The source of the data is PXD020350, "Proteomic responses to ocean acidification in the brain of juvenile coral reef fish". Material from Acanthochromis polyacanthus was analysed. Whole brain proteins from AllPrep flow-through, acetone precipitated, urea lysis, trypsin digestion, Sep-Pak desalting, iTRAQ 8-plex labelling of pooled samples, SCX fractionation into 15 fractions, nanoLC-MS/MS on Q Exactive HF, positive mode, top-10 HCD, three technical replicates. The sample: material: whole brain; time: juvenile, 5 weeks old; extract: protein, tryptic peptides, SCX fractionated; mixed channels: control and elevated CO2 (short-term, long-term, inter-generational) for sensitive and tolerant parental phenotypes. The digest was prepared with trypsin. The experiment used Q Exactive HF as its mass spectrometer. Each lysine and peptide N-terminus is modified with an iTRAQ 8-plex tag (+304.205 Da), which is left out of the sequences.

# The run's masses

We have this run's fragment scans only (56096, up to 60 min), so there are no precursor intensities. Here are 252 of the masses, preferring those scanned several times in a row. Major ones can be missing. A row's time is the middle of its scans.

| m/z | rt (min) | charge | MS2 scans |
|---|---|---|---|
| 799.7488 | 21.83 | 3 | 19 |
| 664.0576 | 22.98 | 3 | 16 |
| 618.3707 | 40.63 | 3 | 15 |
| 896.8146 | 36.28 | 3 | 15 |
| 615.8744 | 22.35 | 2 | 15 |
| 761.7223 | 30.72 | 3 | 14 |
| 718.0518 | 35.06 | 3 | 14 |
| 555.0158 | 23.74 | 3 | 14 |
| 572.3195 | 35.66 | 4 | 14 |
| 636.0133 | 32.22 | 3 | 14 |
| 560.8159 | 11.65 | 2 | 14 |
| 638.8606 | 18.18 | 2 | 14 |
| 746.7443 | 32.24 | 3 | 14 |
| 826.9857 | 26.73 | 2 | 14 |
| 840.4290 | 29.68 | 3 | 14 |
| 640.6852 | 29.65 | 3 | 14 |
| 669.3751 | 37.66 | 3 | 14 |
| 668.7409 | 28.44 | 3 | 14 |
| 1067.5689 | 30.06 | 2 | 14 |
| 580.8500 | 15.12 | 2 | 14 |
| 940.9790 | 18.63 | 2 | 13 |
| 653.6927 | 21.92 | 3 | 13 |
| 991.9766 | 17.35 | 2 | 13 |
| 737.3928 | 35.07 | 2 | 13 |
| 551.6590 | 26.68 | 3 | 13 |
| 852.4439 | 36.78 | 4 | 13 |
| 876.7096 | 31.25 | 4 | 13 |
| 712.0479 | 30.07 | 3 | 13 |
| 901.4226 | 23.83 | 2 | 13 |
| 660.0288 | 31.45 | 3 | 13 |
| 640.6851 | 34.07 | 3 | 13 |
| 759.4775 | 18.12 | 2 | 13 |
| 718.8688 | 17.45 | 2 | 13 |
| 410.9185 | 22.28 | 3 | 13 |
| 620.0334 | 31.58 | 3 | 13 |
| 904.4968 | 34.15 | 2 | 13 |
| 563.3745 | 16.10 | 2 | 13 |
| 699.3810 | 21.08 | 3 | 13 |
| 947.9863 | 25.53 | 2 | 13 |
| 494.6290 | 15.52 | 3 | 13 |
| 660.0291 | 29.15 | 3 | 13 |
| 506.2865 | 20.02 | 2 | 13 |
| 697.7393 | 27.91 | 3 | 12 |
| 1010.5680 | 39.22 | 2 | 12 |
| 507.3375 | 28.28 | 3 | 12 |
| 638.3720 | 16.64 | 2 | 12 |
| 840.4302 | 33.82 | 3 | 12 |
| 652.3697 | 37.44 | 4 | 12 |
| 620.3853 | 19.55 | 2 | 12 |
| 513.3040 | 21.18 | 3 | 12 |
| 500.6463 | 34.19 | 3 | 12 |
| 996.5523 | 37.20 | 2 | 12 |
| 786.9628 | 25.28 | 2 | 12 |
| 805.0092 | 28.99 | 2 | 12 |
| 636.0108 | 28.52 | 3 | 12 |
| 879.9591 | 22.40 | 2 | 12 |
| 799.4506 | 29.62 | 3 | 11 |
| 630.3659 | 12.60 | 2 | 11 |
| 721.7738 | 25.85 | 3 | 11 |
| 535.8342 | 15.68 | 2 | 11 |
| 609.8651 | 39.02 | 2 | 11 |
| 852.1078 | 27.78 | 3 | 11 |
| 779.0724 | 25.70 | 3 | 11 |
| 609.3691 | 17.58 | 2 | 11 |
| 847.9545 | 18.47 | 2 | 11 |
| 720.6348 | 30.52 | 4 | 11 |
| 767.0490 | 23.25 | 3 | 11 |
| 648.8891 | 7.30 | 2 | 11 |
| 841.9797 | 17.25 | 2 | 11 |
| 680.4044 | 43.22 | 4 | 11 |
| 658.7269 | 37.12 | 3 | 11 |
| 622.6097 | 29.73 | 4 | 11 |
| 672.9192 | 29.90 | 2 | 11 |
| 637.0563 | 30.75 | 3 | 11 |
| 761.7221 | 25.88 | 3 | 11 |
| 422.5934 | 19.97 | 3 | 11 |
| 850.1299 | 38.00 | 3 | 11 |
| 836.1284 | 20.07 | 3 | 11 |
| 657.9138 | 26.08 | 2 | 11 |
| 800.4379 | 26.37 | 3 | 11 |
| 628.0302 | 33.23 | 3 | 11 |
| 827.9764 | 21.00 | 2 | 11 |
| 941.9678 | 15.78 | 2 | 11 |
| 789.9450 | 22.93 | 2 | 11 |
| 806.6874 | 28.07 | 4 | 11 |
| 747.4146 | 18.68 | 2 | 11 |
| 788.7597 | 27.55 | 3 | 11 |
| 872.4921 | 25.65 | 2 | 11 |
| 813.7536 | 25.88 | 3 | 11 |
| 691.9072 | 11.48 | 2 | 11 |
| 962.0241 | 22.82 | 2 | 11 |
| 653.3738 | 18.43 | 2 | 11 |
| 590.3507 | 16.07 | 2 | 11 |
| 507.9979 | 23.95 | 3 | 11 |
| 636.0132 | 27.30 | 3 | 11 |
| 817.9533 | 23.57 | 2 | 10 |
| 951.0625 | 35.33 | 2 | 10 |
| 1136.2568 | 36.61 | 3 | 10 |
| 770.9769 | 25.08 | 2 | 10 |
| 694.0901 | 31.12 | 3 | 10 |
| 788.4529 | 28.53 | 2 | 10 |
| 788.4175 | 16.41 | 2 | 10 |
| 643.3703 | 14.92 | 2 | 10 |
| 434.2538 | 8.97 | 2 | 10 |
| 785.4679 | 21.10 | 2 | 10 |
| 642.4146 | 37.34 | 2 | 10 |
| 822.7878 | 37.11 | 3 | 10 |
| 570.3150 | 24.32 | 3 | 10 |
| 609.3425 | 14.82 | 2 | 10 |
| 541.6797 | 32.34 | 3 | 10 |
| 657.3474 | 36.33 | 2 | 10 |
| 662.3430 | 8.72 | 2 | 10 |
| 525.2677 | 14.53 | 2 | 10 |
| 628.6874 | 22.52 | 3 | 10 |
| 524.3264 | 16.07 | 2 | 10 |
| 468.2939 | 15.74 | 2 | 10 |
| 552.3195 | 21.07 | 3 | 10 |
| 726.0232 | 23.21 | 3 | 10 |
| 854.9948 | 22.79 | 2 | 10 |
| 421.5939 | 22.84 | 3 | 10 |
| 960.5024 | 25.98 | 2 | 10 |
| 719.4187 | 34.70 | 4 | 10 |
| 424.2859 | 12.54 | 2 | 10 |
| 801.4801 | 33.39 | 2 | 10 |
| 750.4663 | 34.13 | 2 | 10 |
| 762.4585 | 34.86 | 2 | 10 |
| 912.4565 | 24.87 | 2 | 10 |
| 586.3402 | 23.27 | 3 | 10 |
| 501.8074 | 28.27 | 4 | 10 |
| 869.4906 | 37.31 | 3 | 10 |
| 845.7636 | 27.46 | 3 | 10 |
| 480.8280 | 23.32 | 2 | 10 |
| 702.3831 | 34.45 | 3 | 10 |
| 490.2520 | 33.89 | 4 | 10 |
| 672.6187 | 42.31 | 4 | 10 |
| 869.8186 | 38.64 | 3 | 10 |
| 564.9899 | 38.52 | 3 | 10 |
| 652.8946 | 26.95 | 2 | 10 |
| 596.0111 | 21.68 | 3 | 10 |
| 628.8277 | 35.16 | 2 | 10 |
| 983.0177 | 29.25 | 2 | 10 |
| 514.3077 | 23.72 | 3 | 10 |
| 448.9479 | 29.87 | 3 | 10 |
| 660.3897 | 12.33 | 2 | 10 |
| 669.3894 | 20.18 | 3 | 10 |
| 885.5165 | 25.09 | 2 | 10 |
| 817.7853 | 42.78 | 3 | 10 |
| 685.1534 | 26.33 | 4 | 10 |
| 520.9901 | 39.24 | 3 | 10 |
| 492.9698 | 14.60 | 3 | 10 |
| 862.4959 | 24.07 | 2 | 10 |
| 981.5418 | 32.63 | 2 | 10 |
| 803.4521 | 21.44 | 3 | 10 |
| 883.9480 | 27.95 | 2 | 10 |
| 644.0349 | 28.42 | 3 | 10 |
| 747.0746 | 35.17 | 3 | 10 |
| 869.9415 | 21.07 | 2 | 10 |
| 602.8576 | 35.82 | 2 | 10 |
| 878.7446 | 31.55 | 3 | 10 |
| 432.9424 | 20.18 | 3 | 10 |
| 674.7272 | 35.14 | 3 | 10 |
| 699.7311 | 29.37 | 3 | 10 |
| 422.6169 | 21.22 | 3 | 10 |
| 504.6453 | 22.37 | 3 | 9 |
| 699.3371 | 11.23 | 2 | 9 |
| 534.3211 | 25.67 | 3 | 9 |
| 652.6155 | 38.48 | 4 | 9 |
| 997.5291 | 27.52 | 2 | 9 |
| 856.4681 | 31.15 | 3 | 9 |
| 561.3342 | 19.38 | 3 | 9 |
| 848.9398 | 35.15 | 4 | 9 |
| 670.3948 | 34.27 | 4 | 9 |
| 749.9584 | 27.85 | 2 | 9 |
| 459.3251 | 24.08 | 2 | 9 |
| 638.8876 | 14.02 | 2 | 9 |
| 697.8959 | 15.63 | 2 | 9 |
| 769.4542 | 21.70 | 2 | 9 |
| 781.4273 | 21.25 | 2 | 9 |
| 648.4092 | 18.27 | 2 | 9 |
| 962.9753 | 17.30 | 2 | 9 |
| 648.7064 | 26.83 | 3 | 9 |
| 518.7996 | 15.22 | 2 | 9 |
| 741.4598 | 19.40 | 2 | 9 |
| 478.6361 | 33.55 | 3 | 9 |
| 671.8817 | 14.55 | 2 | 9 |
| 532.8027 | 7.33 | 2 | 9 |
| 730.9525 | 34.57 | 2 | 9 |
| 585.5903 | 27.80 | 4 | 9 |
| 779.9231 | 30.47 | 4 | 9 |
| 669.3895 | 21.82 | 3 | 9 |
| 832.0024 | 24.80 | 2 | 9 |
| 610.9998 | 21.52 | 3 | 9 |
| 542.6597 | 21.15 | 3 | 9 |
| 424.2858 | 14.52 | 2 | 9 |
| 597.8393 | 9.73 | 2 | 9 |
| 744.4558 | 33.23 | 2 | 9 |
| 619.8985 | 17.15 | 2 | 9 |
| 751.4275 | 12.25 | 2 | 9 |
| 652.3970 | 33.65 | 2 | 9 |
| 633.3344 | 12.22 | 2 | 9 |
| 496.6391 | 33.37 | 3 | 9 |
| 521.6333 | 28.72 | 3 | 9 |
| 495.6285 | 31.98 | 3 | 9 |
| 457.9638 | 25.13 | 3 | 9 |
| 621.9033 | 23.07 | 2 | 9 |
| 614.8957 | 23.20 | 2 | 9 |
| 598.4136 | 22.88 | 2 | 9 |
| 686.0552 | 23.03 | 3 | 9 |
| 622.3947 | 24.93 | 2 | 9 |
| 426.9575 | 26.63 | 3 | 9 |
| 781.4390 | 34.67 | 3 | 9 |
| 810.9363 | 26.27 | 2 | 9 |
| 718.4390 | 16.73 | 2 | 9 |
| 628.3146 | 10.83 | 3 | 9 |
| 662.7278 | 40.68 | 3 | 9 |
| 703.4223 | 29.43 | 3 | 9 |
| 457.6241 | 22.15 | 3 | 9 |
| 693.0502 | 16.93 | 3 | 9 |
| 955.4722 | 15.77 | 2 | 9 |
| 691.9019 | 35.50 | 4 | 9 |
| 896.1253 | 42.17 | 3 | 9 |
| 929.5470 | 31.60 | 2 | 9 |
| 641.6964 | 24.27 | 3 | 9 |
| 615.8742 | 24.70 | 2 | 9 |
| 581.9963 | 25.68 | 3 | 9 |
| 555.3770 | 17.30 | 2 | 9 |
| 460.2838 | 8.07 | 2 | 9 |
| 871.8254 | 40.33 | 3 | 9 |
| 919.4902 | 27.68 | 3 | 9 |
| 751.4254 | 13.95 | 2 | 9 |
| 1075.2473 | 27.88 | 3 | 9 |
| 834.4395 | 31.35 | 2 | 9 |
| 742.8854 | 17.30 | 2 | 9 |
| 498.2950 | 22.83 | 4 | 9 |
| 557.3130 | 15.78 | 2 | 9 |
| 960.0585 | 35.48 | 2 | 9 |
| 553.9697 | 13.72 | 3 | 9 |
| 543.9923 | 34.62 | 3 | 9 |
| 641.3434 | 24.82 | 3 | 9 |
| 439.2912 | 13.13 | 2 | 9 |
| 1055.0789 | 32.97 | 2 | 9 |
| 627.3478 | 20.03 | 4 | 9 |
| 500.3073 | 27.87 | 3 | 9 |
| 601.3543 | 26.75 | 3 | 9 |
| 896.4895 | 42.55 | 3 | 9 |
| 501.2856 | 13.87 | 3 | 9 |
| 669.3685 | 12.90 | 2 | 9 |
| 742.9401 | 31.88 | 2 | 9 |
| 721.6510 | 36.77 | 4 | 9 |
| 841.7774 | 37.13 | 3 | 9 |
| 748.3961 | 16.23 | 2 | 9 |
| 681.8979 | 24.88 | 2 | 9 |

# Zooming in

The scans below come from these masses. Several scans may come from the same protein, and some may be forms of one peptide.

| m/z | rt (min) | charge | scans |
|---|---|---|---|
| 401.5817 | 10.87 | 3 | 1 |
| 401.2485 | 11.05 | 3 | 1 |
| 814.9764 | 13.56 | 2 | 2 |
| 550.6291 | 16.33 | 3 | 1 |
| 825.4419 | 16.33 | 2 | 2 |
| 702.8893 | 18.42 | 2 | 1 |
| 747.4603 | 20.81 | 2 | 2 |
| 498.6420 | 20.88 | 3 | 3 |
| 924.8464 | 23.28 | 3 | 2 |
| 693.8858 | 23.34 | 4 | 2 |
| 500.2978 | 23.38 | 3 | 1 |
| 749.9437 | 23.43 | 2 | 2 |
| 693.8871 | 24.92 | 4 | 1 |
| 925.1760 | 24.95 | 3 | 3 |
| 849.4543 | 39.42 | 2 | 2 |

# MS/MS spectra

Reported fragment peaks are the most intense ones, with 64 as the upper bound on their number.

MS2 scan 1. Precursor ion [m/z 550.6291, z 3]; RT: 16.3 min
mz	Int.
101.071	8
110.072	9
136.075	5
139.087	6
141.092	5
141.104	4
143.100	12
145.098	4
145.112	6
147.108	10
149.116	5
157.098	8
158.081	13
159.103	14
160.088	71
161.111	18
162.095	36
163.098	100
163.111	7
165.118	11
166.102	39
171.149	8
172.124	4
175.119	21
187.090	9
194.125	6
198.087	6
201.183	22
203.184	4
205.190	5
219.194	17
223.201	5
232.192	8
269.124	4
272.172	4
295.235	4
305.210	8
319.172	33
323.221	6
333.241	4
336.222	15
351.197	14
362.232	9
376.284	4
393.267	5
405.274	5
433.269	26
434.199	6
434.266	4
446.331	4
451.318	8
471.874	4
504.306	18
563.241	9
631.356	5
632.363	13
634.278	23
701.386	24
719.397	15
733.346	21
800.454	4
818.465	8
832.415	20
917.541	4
Peptide candidates: {"GAAQSVVVAEDGSR": "secure"}
Source protein: Gamma-aminobutyric acid type A receptor subunit alpha1 (A0A3Q1FYN2)
What each peak is: 175.119 [y1], 319.172 [y3], 160.088 [y3^2], 434.199 [y4], 563.241 [y5], 634.278 [y6], 733.346 [y7], 832.415 [y8], 362.232 [b1], 433.269 [b2], 504.306 [b3], 632.363 [b4], 719.397 [b5], 818.465 [b6], 917.541 [b7], 701.386 [b5-18], 800.454 [b6-18], 405.274 [a2], 101.071 [immonium Q], 305.210 [tag ion]

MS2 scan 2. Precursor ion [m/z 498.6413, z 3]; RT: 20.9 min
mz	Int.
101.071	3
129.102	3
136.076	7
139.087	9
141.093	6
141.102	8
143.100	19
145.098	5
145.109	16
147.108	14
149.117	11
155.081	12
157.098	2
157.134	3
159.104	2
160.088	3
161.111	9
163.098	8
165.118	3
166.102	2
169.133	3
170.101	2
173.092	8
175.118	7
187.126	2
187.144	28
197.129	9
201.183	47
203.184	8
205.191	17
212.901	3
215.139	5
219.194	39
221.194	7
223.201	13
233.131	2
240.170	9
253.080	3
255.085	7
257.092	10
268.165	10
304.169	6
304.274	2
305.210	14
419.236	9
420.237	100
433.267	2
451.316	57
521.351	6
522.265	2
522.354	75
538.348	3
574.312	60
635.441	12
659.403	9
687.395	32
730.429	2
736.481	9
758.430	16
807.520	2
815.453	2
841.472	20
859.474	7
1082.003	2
Peptide candidates: {"DPGLATIAK": "secure"}
Source protein: Gamma-aminobutyric acid type A receptor subunit alpha1 (A0A3Q1FYN2)
What each peak is: 451.316 [y1], 522.354 [y2], 635.441 [y3], 736.481 [y4], 807.520 [y5], 420.237 [b1], 574.312 [b3], 687.395 [b4], 758.430 [b5], 859.474 [b6], 841.472 [b6-18], 659.403 [a4], 145.098 [internal AT-28], 155.081 [internal PG], 173.092 [internal AT], 187.144 [internal TI-28], 197.129 [internal TI-18], 215.139 [internal TI], 268.165 [internal PGL], 305.210 [tag ion]

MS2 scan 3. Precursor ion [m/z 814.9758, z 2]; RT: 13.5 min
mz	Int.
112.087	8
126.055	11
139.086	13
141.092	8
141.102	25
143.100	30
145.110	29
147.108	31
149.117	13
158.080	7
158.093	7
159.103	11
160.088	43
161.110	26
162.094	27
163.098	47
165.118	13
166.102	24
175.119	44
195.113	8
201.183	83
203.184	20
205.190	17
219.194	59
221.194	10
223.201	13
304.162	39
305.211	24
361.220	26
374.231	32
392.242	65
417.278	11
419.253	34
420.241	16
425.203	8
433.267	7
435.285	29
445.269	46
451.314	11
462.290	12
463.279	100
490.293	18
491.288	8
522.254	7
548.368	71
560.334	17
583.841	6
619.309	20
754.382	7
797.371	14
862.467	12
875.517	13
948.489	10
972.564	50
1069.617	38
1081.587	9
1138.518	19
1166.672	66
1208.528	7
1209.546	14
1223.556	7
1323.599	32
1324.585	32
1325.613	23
Peptide candidates: {"SAPPPPTEPK": "secure"}
Source protein: Gamma-aminobutyric acid type A receptor subunit alpha1 (A0A3Q1FYN2)
What each peak is: 451.314 [y1], 548.368 [y2], 875.517 [y5], 972.564 [y6], 1069.617 [y7], 1166.672 [y8], 583.841 [y8^2], 392.242 [b1], 463.279 [b2], 560.334 [b3], 1081.587 [b8], 445.269 [b2-18], 435.285 [a2], 425.203 [internal PPTE], 522.254 [internal PPPTE], 619.309 [internal PPPPTE], 305.211 [tag ion]

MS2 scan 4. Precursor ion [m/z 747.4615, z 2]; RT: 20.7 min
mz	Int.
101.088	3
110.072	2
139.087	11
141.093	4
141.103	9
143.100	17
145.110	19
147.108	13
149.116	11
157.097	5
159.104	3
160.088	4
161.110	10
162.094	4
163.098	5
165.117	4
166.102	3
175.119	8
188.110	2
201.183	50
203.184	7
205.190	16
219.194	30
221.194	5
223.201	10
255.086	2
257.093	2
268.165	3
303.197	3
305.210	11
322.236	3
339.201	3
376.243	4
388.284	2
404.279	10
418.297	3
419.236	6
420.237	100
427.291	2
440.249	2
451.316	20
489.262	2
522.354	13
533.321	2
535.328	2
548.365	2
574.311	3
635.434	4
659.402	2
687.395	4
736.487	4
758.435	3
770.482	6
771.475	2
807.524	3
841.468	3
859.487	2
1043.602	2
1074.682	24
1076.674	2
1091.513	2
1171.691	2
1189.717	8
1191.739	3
Same neutral mass as scan 2, in a different charge state and at about the same time. Shared peaks include scan 2's b4, b5, b6, y1, y2, y3, y4 and y5.
Peptide candidates: {"DPGLATIAK": "secure"}
Source protein: Gamma-aminobutyric acid type A receptor subunit alpha1 (A0A3Q1FYN2)
What each peak is: 451.316 [y1], 522.354 [y2], 635.434 [y3], 736.487 [y4], 807.524 [y5], 1074.682 [y8], 420.237 [b1], 574.311 [b3], 687.395 [b4], 758.435 [b5], 859.487 [b6], 1043.602 [b8], 841.468 [b6-18], 659.402 [a4], 268.165 [internal PGL], 339.201 [internal PGLA], 440.249 [internal PGLAT], 305.210 [tag ion]

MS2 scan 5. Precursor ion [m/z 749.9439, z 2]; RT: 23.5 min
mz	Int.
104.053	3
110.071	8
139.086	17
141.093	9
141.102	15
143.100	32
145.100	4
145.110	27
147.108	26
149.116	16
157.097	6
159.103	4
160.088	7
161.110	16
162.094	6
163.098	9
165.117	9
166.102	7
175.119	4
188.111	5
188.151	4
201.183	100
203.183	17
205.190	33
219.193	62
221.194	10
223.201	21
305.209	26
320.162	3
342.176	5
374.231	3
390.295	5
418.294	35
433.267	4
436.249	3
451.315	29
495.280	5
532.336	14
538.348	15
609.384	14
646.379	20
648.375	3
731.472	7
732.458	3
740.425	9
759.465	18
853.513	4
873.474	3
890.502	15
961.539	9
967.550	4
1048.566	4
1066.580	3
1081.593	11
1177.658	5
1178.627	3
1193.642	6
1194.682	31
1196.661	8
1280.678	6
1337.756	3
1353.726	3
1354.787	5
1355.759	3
Peptide candidates: {"LNNLMASK": "secure"}
Source protein: Gamma-aminobutyric acid type A receptor subunit alpha1 (A0A3Q1FYN2)
What each peak is: 451.315 [y1], 538.348 [y2], 609.384 [y3], 740.425 [y4], 853.513 [y5], 967.550 [y6], 1081.593 [y7], 418.294 [b1], 532.336 [b2], 646.379 [b3], 759.465 [b4], 890.502 [b5], 961.539 [b6], 1048.566 [b7], 873.474 [b5-17], 390.295 [a1], 731.472 [a4], 342.176 [internal NNL], 104.053 [immonium M], 305.209 [tag ion]

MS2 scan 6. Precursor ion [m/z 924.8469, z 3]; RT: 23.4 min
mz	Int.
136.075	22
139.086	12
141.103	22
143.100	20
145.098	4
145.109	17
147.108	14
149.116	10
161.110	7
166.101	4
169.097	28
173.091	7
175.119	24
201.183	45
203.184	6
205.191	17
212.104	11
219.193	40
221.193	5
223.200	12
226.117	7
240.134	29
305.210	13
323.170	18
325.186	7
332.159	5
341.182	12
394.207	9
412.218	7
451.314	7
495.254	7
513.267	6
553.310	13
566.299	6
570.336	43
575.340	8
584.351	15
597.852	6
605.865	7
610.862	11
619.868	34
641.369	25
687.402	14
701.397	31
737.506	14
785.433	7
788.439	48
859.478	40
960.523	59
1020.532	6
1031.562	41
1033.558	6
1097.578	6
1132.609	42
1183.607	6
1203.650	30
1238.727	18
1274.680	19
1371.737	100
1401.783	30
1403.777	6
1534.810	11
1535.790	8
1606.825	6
Peptide candidates: {"KNNTTAYPAATATAFAPNIAR": "secure"}
Source protein: Gamma-aminobutyric acid type A receptor subunit alpha1 (A0A3Q1FYN2)
What each peak is: 175.119 [y1], 570.336 [y5], 641.369 [y6], 788.439 [y7], 859.478 [y8], 960.523 [y9], 1031.562 [y10], 1132.609 [y11], 1203.650 [y12], 1274.680 [y13], 1371.737 [y14], 1534.810 [y15], 737.506 [b1], 584.351 [b5^2], 1238.727 [b6], 619.868 [b6^2], 1401.783 [b7], 701.397 [b7^2], 785.433 [b9^2], 553.310 [y5-17], 575.340 [b5-18^2], 610.862 [b6-18^2], 141.103 [internal PA-28], 145.098 [internal TA-28], 169.097 [internal PA], 173.091 [internal TA], 212.104 [internal PN], 240.134 [internal PAA], 325.186 [internal PNI], 332.159 [internal AYP], 341.182 [internal PAAT], 412.218 [internal PAATA], 513.267 [internal PAATAT], 136.075 [immonium Y], 305.210 [tag ion]

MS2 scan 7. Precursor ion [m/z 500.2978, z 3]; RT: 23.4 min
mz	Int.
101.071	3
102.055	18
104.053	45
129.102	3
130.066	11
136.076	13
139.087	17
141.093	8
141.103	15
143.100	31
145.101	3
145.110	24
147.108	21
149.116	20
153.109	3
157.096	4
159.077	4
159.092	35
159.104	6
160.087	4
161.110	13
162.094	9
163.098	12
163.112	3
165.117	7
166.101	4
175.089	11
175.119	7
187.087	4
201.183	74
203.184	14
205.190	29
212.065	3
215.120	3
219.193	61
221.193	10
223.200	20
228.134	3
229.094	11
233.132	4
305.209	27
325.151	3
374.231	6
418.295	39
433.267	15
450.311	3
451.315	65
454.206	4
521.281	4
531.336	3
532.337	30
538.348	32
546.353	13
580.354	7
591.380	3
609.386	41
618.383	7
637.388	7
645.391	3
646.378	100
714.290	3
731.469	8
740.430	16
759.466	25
The same neutral mass as scan 5, at another charge and at about the same time. Recurring here: scan 5's b1, b2, b3, b4, y1, y2, y3 and y4.
Peptide candidates: {"LNNLMASK": "secure"}
Source protein: Gamma-aminobutyric acid type A receptor subunit alpha1 (A0A3Q1FYN2)
What each peak is: 451.315 [y1], 538.348 [y2], 609.386 [y3], 740.430 [y4], 418.295 [b1], 532.337 [b2], 646.378 [b3], 759.466 [b4], 591.380 [y3-18], 618.383 [a3], 731.469 [a4], 104.053 [immonium M], 305.209 [tag ion]

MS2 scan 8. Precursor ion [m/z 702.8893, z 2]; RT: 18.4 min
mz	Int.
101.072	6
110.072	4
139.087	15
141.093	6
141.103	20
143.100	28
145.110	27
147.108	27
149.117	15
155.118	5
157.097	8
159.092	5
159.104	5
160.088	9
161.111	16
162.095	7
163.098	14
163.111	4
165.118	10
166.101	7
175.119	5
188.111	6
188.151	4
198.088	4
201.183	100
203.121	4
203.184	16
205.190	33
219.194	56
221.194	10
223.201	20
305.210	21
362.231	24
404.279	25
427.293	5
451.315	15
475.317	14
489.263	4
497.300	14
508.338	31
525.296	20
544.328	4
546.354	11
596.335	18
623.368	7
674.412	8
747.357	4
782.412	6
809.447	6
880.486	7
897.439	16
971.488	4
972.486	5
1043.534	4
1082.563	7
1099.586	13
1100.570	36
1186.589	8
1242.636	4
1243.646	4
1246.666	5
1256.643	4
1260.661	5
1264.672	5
Peptide candidates: {"GYAWDGK": "secure"}
Source protein: Gamma-aminobutyric acid type A receptor subunit alpha1 (A0A3Q1FYN2)
What each peak is: 451.315 [y1], 508.338 [y2], 623.368 [y3], 809.447 [y4], 880.486 [y5], 1043.534 [y6], 362.231 [b1], 525.296 [b2], 596.335 [b3], 782.412 [b4], 897.439 [b5], 497.300 [a2], 159.092 [immonium W], 305.210 [tag ion]

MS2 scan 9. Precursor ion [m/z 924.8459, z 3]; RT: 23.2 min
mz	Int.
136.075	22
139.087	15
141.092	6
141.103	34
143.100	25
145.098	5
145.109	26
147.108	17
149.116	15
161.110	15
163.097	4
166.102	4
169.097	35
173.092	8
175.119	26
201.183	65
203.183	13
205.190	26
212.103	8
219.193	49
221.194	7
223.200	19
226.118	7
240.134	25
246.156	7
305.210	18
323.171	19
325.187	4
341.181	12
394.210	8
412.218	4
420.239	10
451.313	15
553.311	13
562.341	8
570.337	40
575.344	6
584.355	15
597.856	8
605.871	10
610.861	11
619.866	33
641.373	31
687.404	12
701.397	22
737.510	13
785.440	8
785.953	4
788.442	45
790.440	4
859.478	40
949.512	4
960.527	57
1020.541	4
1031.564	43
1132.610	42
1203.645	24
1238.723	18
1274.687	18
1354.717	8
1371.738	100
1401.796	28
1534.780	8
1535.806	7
Same precursor as scan 6 and at about the same time. The peaks in common include that scan's y7, y8, y9, y10, y11, y12, y13 and y14.
Peptide candidates: {"KNNTTAYPAATATAFAPNIAR": "secure"}
Source protein: Gamma-aminobutyric acid type A receptor subunit alpha1 (A0A3Q1FYN2)
What each peak is: 175.119 [y1], 246.156 [y2], 570.337 [y5], 641.373 [y6], 788.442 [y7], 859.478 [y8], 960.527 [y9], 1031.564 [y10], 1132.610 [y11], 1203.645 [y12], 1274.687 [y13], 1371.738 [y14], 737.510 [b1], 584.355 [b5^2], 1238.723 [b6], 619.866 [b6^2], 1401.796 [b7], 701.397 [b7^2], 785.440 [b9^2], 553.311 [y5-17], 1354.717 [y14-17], 575.344 [b5-18^2], 610.861 [b6-18^2], 141.103 [internal PA-28], 145.098 [internal TA-28], 169.097 [internal PA], 173.092 [internal TA], 212.103 [internal PN], 240.134 [internal PAA], 325.187 [internal PNI], 341.181 [internal PAAT], 412.218 [internal PAATA], 136.075 [immonium Y]

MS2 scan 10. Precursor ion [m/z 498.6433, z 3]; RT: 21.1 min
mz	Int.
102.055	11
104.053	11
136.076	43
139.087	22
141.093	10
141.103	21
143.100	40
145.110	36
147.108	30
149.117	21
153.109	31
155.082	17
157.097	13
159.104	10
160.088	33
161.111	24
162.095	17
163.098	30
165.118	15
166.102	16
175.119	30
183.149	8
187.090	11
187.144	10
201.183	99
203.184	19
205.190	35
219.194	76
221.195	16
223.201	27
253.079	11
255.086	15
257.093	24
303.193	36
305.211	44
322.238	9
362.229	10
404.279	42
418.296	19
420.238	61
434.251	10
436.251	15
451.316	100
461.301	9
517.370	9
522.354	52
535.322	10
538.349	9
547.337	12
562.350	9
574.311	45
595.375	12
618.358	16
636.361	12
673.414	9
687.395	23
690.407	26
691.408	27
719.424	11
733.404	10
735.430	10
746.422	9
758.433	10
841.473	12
The same neutral mass as scan 4, at another charge and at about the same time. Recurring here: scan 4's b1, b3, b4, b5, y1 and y2.
Peptide candidates: {"DPGLATIAK": "secure"}
Source protein: Gamma-aminobutyric acid type A receptor subunit alpha1 (A0A3Q1FYN2)
What each peak is: 451.316 [y1], 522.354 [y2], 420.238 [b1], 574.311 [b3], 687.395 [b4], 758.433 [b5], 841.473 [b6-18], 305.211 [tag ion]

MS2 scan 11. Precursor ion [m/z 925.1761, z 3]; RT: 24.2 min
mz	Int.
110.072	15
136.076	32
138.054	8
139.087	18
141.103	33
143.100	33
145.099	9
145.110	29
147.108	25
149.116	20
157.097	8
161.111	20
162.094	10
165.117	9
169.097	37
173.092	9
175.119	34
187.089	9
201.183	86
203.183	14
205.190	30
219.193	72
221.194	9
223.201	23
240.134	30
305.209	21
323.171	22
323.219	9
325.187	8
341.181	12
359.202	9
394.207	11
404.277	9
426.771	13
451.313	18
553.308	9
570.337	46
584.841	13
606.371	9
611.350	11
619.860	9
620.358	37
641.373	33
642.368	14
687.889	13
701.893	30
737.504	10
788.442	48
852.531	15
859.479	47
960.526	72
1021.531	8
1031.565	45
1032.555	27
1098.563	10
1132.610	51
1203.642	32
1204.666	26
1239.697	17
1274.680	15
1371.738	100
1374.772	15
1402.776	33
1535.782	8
Compared with scan 6, this peptide measures about 0.99 Da heavier. Shared peaks include that scan's y7, y8, y9, y10, y11, y12, y13 and y14. Moved by the same mass, divided by the ion's charge: scan 6's b5^2 to 584.841, b6 to 1239.697, b6^2 to 620.358, b7 to 1402.776, b7^2 to 701.893.
Peptide candidates: {"KN(+0.98)NTTAYPAATATAFAPNIAR": "secure"}
Source protein: Gamma-aminobutyric acid type A receptor subunit alpha1 (A0A3Q1FYN2)
What each peak is: 175.119 [y1], 570.337 [y5], 641.373 [y6], 788.442 [y7], 859.479 [y8], 960.526 [y9], 1031.565 [y10], 1132.610 [y11], 1203.642 [y12], 1274.680 [y13], 1371.738 [y14], 737.504 [b1], 852.531 [b2], 426.771 [b2^2], 584.841 [b5^2], 1239.697 [b6], 620.358 [b6^2], 1402.776 [b7], 701.893 [b7^2], 553.308 [y5-17], 611.350 [b6-18^2], 141.103 [internal PA-28], 145.099 [internal TA-28], 169.097 [internal PA], 173.092 [internal TA], 240.134 [internal PAA], 325.187 [internal PNI], 341.181 [internal PAAT], 136.076 [immonium Y]

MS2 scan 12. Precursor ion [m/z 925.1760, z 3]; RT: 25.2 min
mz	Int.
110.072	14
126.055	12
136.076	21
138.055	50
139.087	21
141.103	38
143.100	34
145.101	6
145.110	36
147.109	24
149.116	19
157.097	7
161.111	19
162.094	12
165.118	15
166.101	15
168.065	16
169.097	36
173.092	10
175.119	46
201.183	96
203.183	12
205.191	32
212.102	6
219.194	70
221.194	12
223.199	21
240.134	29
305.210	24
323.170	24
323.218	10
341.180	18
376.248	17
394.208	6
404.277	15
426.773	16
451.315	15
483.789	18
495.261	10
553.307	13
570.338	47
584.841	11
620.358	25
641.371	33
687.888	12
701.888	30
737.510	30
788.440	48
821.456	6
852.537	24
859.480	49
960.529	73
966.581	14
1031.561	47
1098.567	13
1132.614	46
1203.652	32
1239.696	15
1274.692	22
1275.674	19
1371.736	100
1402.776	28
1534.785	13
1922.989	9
Same precursor as scan 11. Recurring here: scan 11's y7, y8, y9, y10, y11, y12, y13 and y14.
Peptide candidates: {"KN(+0.98)NTTAYPAATATAFAPNIAR": "secure"}
Source protein: Gamma-aminobutyric acid type A receptor subunit alpha1 (A0A3Q1FYN2)
What each peak is: 175.119 [y1], 570.338 [y5], 641.371 [y6], 788.440 [y7], 859.480 [y8], 960.529 [y9], 1031.561 [y10], 1132.614 [y11], 1203.652 [y12], 1274.692 [y13], 1371.736 [y14], 1534.785 [y15], 737.510 [b1], 852.537 [b2], 426.773 [b2^2], 966.581 [b3], 483.789 [b3^2], 584.841 [b5^2], 1239.696 [b6], 620.358 [b6^2], 1402.776 [b7], 701.888 [b7^2], 821.456 [b10^2], 553.307 [y5-17], 141.103 [internal PA-28], 169.097 [internal PA], 173.092 [internal TA], 212.102 [internal PN], 240.134 [internal PAA], 341.180 [internal PAAT], 136.076 [immonium Y], 305.210 [tag ion]

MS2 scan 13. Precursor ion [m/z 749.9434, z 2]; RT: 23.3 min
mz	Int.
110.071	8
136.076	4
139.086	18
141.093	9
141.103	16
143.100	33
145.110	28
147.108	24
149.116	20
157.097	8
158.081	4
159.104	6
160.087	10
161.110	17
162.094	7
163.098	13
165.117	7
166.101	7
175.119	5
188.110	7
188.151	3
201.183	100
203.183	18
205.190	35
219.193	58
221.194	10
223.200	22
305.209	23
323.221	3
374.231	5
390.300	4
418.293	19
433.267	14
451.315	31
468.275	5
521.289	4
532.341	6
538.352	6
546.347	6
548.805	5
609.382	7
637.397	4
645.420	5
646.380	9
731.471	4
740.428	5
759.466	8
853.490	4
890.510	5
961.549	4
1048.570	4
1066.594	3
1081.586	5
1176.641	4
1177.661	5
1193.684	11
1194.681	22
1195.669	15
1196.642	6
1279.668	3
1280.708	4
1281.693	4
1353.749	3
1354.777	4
The same neutral mass as scan 7, at another charge and at about the same time. The peaks in common include that scan's b1, b2, b3, b4, y1, y2, y3 and y4.
Peptide candidates: {"LNNLMASK": "probable"}
Source protein: Gamma-aminobutyric acid type A receptor subunit alpha1 (A0A3Q1FYN2)
What each peak is: 451.315 [y1], 538.352 [y2], 609.382 [y3], 740.428 [y4], 1081.586 [y7], 418.293 [b1], 532.341 [b2], 646.380 [b3], 759.466 [b4], 890.510 [b5], 961.549 [b6], 1048.570 [b7], 390.300 [a1], 731.471 [a4], 305.209 [tag ion]

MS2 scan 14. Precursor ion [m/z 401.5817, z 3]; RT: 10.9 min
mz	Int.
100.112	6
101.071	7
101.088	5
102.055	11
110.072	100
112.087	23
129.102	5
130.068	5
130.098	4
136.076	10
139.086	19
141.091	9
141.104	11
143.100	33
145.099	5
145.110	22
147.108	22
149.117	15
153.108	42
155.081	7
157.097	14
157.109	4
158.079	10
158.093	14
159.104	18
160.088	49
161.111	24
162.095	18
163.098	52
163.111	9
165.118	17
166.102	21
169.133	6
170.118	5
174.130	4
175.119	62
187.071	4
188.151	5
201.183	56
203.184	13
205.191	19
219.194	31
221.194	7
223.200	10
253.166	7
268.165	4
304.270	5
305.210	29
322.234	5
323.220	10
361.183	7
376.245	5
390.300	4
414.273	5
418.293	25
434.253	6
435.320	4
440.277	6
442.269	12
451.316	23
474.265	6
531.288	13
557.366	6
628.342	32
Peptide candidates: {"LRPGLGER isolated at M+1": "secure"}
Source protein: Gamma-aminobutyric acid type A receptor subunit alpha1 (A0A3Q1FYN2)
What each peak is: 175.119 [y1], 361.183 [y3], 474.265 [y4], 531.288 [y5], 628.342 [y6], 418.293 [b1], 157.109 [y1-18], 158.093 [y1-17], 557.366 [b2-17], 390.300 [a1], 102.055 [immonium E], 112.087 [immonium R-17], 305.210 [tag ion]

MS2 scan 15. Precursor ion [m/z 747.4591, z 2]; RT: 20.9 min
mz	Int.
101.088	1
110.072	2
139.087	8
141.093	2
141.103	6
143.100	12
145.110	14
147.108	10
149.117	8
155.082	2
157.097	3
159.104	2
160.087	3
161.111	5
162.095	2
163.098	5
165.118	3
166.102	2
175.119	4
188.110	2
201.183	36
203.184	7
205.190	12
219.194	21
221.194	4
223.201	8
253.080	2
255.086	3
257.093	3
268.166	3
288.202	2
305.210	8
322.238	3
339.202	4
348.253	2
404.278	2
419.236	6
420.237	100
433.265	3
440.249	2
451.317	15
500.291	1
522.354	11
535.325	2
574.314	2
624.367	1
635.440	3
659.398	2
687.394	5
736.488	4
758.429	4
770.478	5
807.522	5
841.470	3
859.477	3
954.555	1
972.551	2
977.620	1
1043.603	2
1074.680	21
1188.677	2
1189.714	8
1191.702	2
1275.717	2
Same neutral mass as scan 2, at another charge and at about the same time. Shared peaks include that scan's b4, b5, b6, y1, y2, y3, y4 and y5.
Peptide candidates: {"DPGLATIAK": "secure"}
Source protein: Gamma-aminobutyric acid type A receptor subunit alpha1 (A0A3Q1FYN2)
What each peak is: 451.317 [y1], 522.354 [y2], 635.440 [y3], 736.488 [y4], 807.522 [y5], 977.620 [y7], 1074.680 [y8], 420.237 [b1], 574.314 [b3], 687.394 [b4], 758.429 [b5], 859.477 [b6], 972.551 [b7], 1043.603 [b8], 841.470 [b6-18], 954.555 [b7-18], 659.398 [a4], 155.082 [internal PG], 268.166 [internal PGL], 339.202 [internal PGLA], 440.249 [internal PGLAT], 305.210 [tag ion]

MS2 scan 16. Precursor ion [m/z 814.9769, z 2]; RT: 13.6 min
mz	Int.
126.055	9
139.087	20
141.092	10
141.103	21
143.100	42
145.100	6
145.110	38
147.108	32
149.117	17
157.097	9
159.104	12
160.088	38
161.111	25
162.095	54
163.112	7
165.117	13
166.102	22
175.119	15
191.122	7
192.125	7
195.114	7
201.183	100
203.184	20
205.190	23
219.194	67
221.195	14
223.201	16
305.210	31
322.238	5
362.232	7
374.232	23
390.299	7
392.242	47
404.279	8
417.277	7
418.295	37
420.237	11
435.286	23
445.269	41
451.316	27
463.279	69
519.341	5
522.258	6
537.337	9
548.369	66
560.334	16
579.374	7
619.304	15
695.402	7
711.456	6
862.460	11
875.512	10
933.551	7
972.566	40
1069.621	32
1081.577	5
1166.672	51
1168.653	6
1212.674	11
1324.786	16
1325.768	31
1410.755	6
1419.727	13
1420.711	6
Same precursor as scan 3 and at about the same time. The peaks in common include that scan's b3, b8, y1, y2, y5, y6, y7 and y8.
Peptide candidates: {"SAPPPPTEPK": "secure"}
Source protein: Gamma-aminobutyric acid type A receptor subunit alpha1 (A0A3Q1FYN2)
What each peak is: 451.316 [y1], 548.369 [y2], 875.512 [y5], 972.566 [y6], 1069.621 [y7], 1166.672 [y8], 392.242 [b1], 463.279 [b2], 560.334 [b3], 1081.577 [b8], 445.269 [b2-18], 435.286 [a2], 522.258 [internal PPPTE], 619.304 [internal PPPPTE], 305.210 [tag ion]

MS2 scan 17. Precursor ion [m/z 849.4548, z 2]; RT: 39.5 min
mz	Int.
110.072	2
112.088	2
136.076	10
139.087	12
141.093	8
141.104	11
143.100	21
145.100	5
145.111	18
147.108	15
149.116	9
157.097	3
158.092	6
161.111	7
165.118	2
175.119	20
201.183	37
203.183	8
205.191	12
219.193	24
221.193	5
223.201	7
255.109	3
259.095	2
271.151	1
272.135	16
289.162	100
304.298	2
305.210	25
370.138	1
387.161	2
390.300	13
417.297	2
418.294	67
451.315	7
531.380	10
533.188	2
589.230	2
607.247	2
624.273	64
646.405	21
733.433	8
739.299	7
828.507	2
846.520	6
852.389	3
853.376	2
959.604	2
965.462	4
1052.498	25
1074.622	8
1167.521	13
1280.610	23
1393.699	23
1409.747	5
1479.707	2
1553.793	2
Peptide candidates: {"ILDSLLDGYDNR": "secure"}
Source protein: Gamma-aminobutyric acid type A receptor subunit alpha1 (A0A3Q1FYN2)
What each peak is: 175.119 [y1], 289.162 [y2], 624.273 [y5], 739.299 [y6], 852.389 [y7], 965.462 [y8], 1052.498 [y9], 1167.521 [y10], 1280.610 [y11], 418.294 [b1], 531.380 [b2], 646.405 [b3], 733.433 [b4], 846.520 [b5], 959.604 [b6], 1074.622 [b7], 1409.747 [b10], 158.092 [y1-17], 271.151 [y2-18], 272.135 [y2-17], 387.161 [y3-17], 607.247 [y5-17], 828.507 [b5-18], 390.300 [a1], 112.088 [immonium R-17], 136.076 [immonium Y], 305.210 [tag ion]

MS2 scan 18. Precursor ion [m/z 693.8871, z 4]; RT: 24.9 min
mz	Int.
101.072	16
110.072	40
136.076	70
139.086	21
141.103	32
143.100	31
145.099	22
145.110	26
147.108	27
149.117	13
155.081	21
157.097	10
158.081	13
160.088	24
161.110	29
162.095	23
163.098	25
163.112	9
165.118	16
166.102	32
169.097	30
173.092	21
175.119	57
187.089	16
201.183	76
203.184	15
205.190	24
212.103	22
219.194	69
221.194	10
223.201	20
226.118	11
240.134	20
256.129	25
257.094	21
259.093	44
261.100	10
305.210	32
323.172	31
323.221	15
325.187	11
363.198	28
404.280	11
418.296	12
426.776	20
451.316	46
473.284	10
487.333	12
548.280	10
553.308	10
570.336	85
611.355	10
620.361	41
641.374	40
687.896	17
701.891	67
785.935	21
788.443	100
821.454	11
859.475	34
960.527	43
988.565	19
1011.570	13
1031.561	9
Same neutral mass as scan 6, at another charge, but 2 min later. Shared peaks include that scan's y1, y5, y6, y7, y8, y9 and y10.
Peptide candidates: {"KNNTTAYPAATATAFAPNIAR": "probable"}
Source protein: Gamma-aminobutyric acid type A receptor subunit alpha1 (A0A3Q1FYN2)
What each peak is: 175.119 [y1], 473.284 [y4], 570.336 [y5], 641.374 [y6], 788.443 [y7], 859.475 [y8], 960.527 [y9], 1031.561 [y10], 553.308 [y5-17], 611.355 [b6-17^2], 240.134 [internal PAA], 325.187 [internal PNI], 136.076 [immonium Y]

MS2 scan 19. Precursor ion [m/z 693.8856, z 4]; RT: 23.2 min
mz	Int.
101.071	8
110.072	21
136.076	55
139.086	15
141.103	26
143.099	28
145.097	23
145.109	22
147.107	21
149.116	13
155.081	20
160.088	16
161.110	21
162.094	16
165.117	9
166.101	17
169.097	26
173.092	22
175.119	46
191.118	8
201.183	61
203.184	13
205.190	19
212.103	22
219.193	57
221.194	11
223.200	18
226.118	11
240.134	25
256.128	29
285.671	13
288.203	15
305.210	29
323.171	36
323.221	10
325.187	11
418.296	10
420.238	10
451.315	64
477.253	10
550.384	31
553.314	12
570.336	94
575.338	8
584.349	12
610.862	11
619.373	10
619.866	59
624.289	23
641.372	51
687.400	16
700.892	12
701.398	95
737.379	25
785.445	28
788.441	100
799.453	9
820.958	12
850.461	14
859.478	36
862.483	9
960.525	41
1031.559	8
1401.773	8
The same neutral mass as scan 9, in a different charge state and at about the same time. Shared peaks include scan 9's b9^2, y1, y5, y6, y7, y8, y9 and y10.
Peptide candidates: {"KNNTTAYPAATATAFAPNIAR": "secure"}
Source protein: Gamma-aminobutyric acid type A receptor subunit alpha1 (A0A3Q1FYN2)
What each peak is: 175.119 [y1], 570.336 [y5], 285.671 [y5^2], 641.372 [y6], 788.441 [y7], 859.478 [y8], 960.525 [y9], 1031.559 [y10], 584.349 [b5^2], 619.866 [b6^2], 701.398 [b7^2], 785.445 [b9^2], 820.958 [b10^2], 553.314 [y5-17], 610.862 [b6-18^2], 862.483 [b11-18^2], 141.103 [internal PA-28], 145.097 [internal TA-28], 155.081 [internal TA-18], 169.097 [internal PA], 173.092 [internal TA], 212.103 [internal PN], 240.134 [internal PAA], 325.187 [internal PNI], 136.076 [immonium Y], 305.210 [tag ion]

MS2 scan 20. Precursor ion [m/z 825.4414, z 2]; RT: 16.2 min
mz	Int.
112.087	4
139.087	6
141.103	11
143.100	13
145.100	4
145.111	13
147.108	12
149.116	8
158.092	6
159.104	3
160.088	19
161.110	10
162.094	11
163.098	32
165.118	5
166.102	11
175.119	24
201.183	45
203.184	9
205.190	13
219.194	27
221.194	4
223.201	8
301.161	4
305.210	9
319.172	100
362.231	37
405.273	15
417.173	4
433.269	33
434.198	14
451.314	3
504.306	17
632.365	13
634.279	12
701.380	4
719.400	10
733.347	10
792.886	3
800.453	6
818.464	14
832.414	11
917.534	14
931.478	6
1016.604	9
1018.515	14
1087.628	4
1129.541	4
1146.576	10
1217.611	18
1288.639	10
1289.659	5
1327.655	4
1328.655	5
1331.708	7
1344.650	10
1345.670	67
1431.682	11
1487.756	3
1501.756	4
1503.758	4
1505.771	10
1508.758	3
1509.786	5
Same neutral mass as scan 1, in a different charge state and at about the same time. The peaks in common include scan 1's b6, b7, y1, y3, y4, y6, y7 and y8.
Peptide candidates: {"GAAQSVVVAEDGSR": "secure"}
Source protein: Gamma-aminobutyric acid type A receptor subunit alpha1 (A0A3Q1FYN2)
What each peak is: 175.119 [y1], 319.172 [y3], 434.198 [y4], 634.279 [y6], 733.347 [y7], 832.414 [y8], 931.478 [y9], 1018.515 [y10], 1146.576 [y11], 1217.611 [y12], 1288.639 [y13], 362.231 [b1], 433.269 [b2], 504.306 [b3], 632.365 [b4], 719.400 [b5], 818.464 [b6], 917.534 [b7], 1016.604 [b8], 1087.628 [b9], 1331.708 [b11], 158.092 [y1-17], 301.161 [y3-18], 417.173 [y4-17], 1129.541 [y11-17], 701.380 [b5-18], 800.453 [b6-18], 405.273 [a2], 112.087 [immonium R-17], 305.210 [tag ion]

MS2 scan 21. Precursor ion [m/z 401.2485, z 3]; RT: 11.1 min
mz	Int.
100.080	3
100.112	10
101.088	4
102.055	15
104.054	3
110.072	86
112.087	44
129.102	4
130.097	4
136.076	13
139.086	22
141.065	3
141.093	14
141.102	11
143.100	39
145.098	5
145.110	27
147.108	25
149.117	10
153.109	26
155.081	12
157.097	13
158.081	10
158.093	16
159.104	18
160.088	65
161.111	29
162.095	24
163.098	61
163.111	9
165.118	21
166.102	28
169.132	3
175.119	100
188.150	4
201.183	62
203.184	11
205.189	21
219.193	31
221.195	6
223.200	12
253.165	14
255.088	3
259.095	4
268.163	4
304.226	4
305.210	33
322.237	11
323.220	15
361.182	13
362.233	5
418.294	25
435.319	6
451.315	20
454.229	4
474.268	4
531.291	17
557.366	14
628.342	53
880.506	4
Peptide candidates: {"LRPGLGER": "secure"}
Source protein: Gamma-aminobutyric acid type A receptor subunit alpha1 (A0A3Q1FYN2)
What each peak is: 175.119 [y1], 361.182 [y3], 474.268 [y4], 531.291 [y5], 628.342 [y6], 418.294 [b1], 158.093 [y1-17], 557.366 [b2-17], 454.229 [internal PGLGE], 102.055 [immonium E], 112.087 [immonium R-17], 305.210 [tag ion]

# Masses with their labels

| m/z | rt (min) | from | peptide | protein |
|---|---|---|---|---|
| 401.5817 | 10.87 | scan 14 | LRPGLGER isolated at M+1 | Gamma-aminobutyric acid type A receptor subunit alpha1 (A0A3Q1FYN2) |
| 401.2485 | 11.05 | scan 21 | LRPGLGER | Gamma-aminobutyric acid type A receptor subunit alpha1 (A0A3Q1FYN2) |
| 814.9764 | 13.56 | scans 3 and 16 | SAPPPPTEPK | Gamma-aminobutyric acid type A receptor subunit alpha1 (A0A3Q1FYN2) |
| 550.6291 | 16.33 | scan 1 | GAAQSVVVAEDGSR | Gamma-aminobutyric acid type A receptor subunit alpha1 (A0A3Q1FYN2) |
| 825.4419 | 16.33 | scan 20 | GAAQSVVVAEDGSR | Gamma-aminobutyric acid type A receptor subunit alpha1 (A0A3Q1FYN2) |
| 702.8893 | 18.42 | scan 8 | GYAWDGK | Gamma-aminobutyric acid type A receptor subunit alpha1 (A0A3Q1FYN2) |
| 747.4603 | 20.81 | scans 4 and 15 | DPGLATIAK | Gamma-aminobutyric acid type A receptor subunit alpha1 (A0A3Q1FYN2) |
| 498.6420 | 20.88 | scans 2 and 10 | DPGLATIAK | Gamma-aminobutyric acid type A receptor subunit alpha1 (A0A3Q1FYN2) |
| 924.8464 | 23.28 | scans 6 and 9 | KNNTTAYPAATATAFAPNIAR | Gamma-aminobutyric acid type A receptor subunit alpha1 (A0A3Q1FYN2) |
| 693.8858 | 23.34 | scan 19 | KNNTTAYPAATATAFAPNIAR | Gamma-aminobutyric acid type A receptor subunit alpha1 (A0A3Q1FYN2) |
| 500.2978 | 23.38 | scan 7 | LNNLMASK | Gamma-aminobutyric acid type A receptor subunit alpha1 (A0A3Q1FYN2) |
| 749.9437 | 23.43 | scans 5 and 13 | LNNLMASK | Gamma-aminobutyric acid type A receptor subunit alpha1 (A0A3Q1FYN2) |
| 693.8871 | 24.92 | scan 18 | KNNTTAYPAATATAFAPNIAR | Gamma-aminobutyric acid type A receptor subunit alpha1 (A0A3Q1FYN2) |
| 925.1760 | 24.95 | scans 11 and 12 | KN(+0.98)NTTAYPAATATAFAPNIAR | Gamma-aminobutyric acid type A receptor subunit alpha1 (A0A3Q1FYN2) |
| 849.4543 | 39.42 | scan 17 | ILDSLLDGYDNR | Gamma-aminobutyric acid type A receptor subunit alpha1 (A0A3Q1FYN2) |

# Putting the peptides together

- Scans 1, 2, 3, 4, 5, 6, 7, 8, 9, 10, 11, 12, 13, 14, 15, 16, 17, 18, 19, 20 and 21: 8 peptides of Gamma-aminobutyric acid type A receptor subunit alpha1 (A0A3Q1FYN2). These scans cover residues 172-191, 240-247, 328-341, 468-474 and 491-530 of its 585 residues.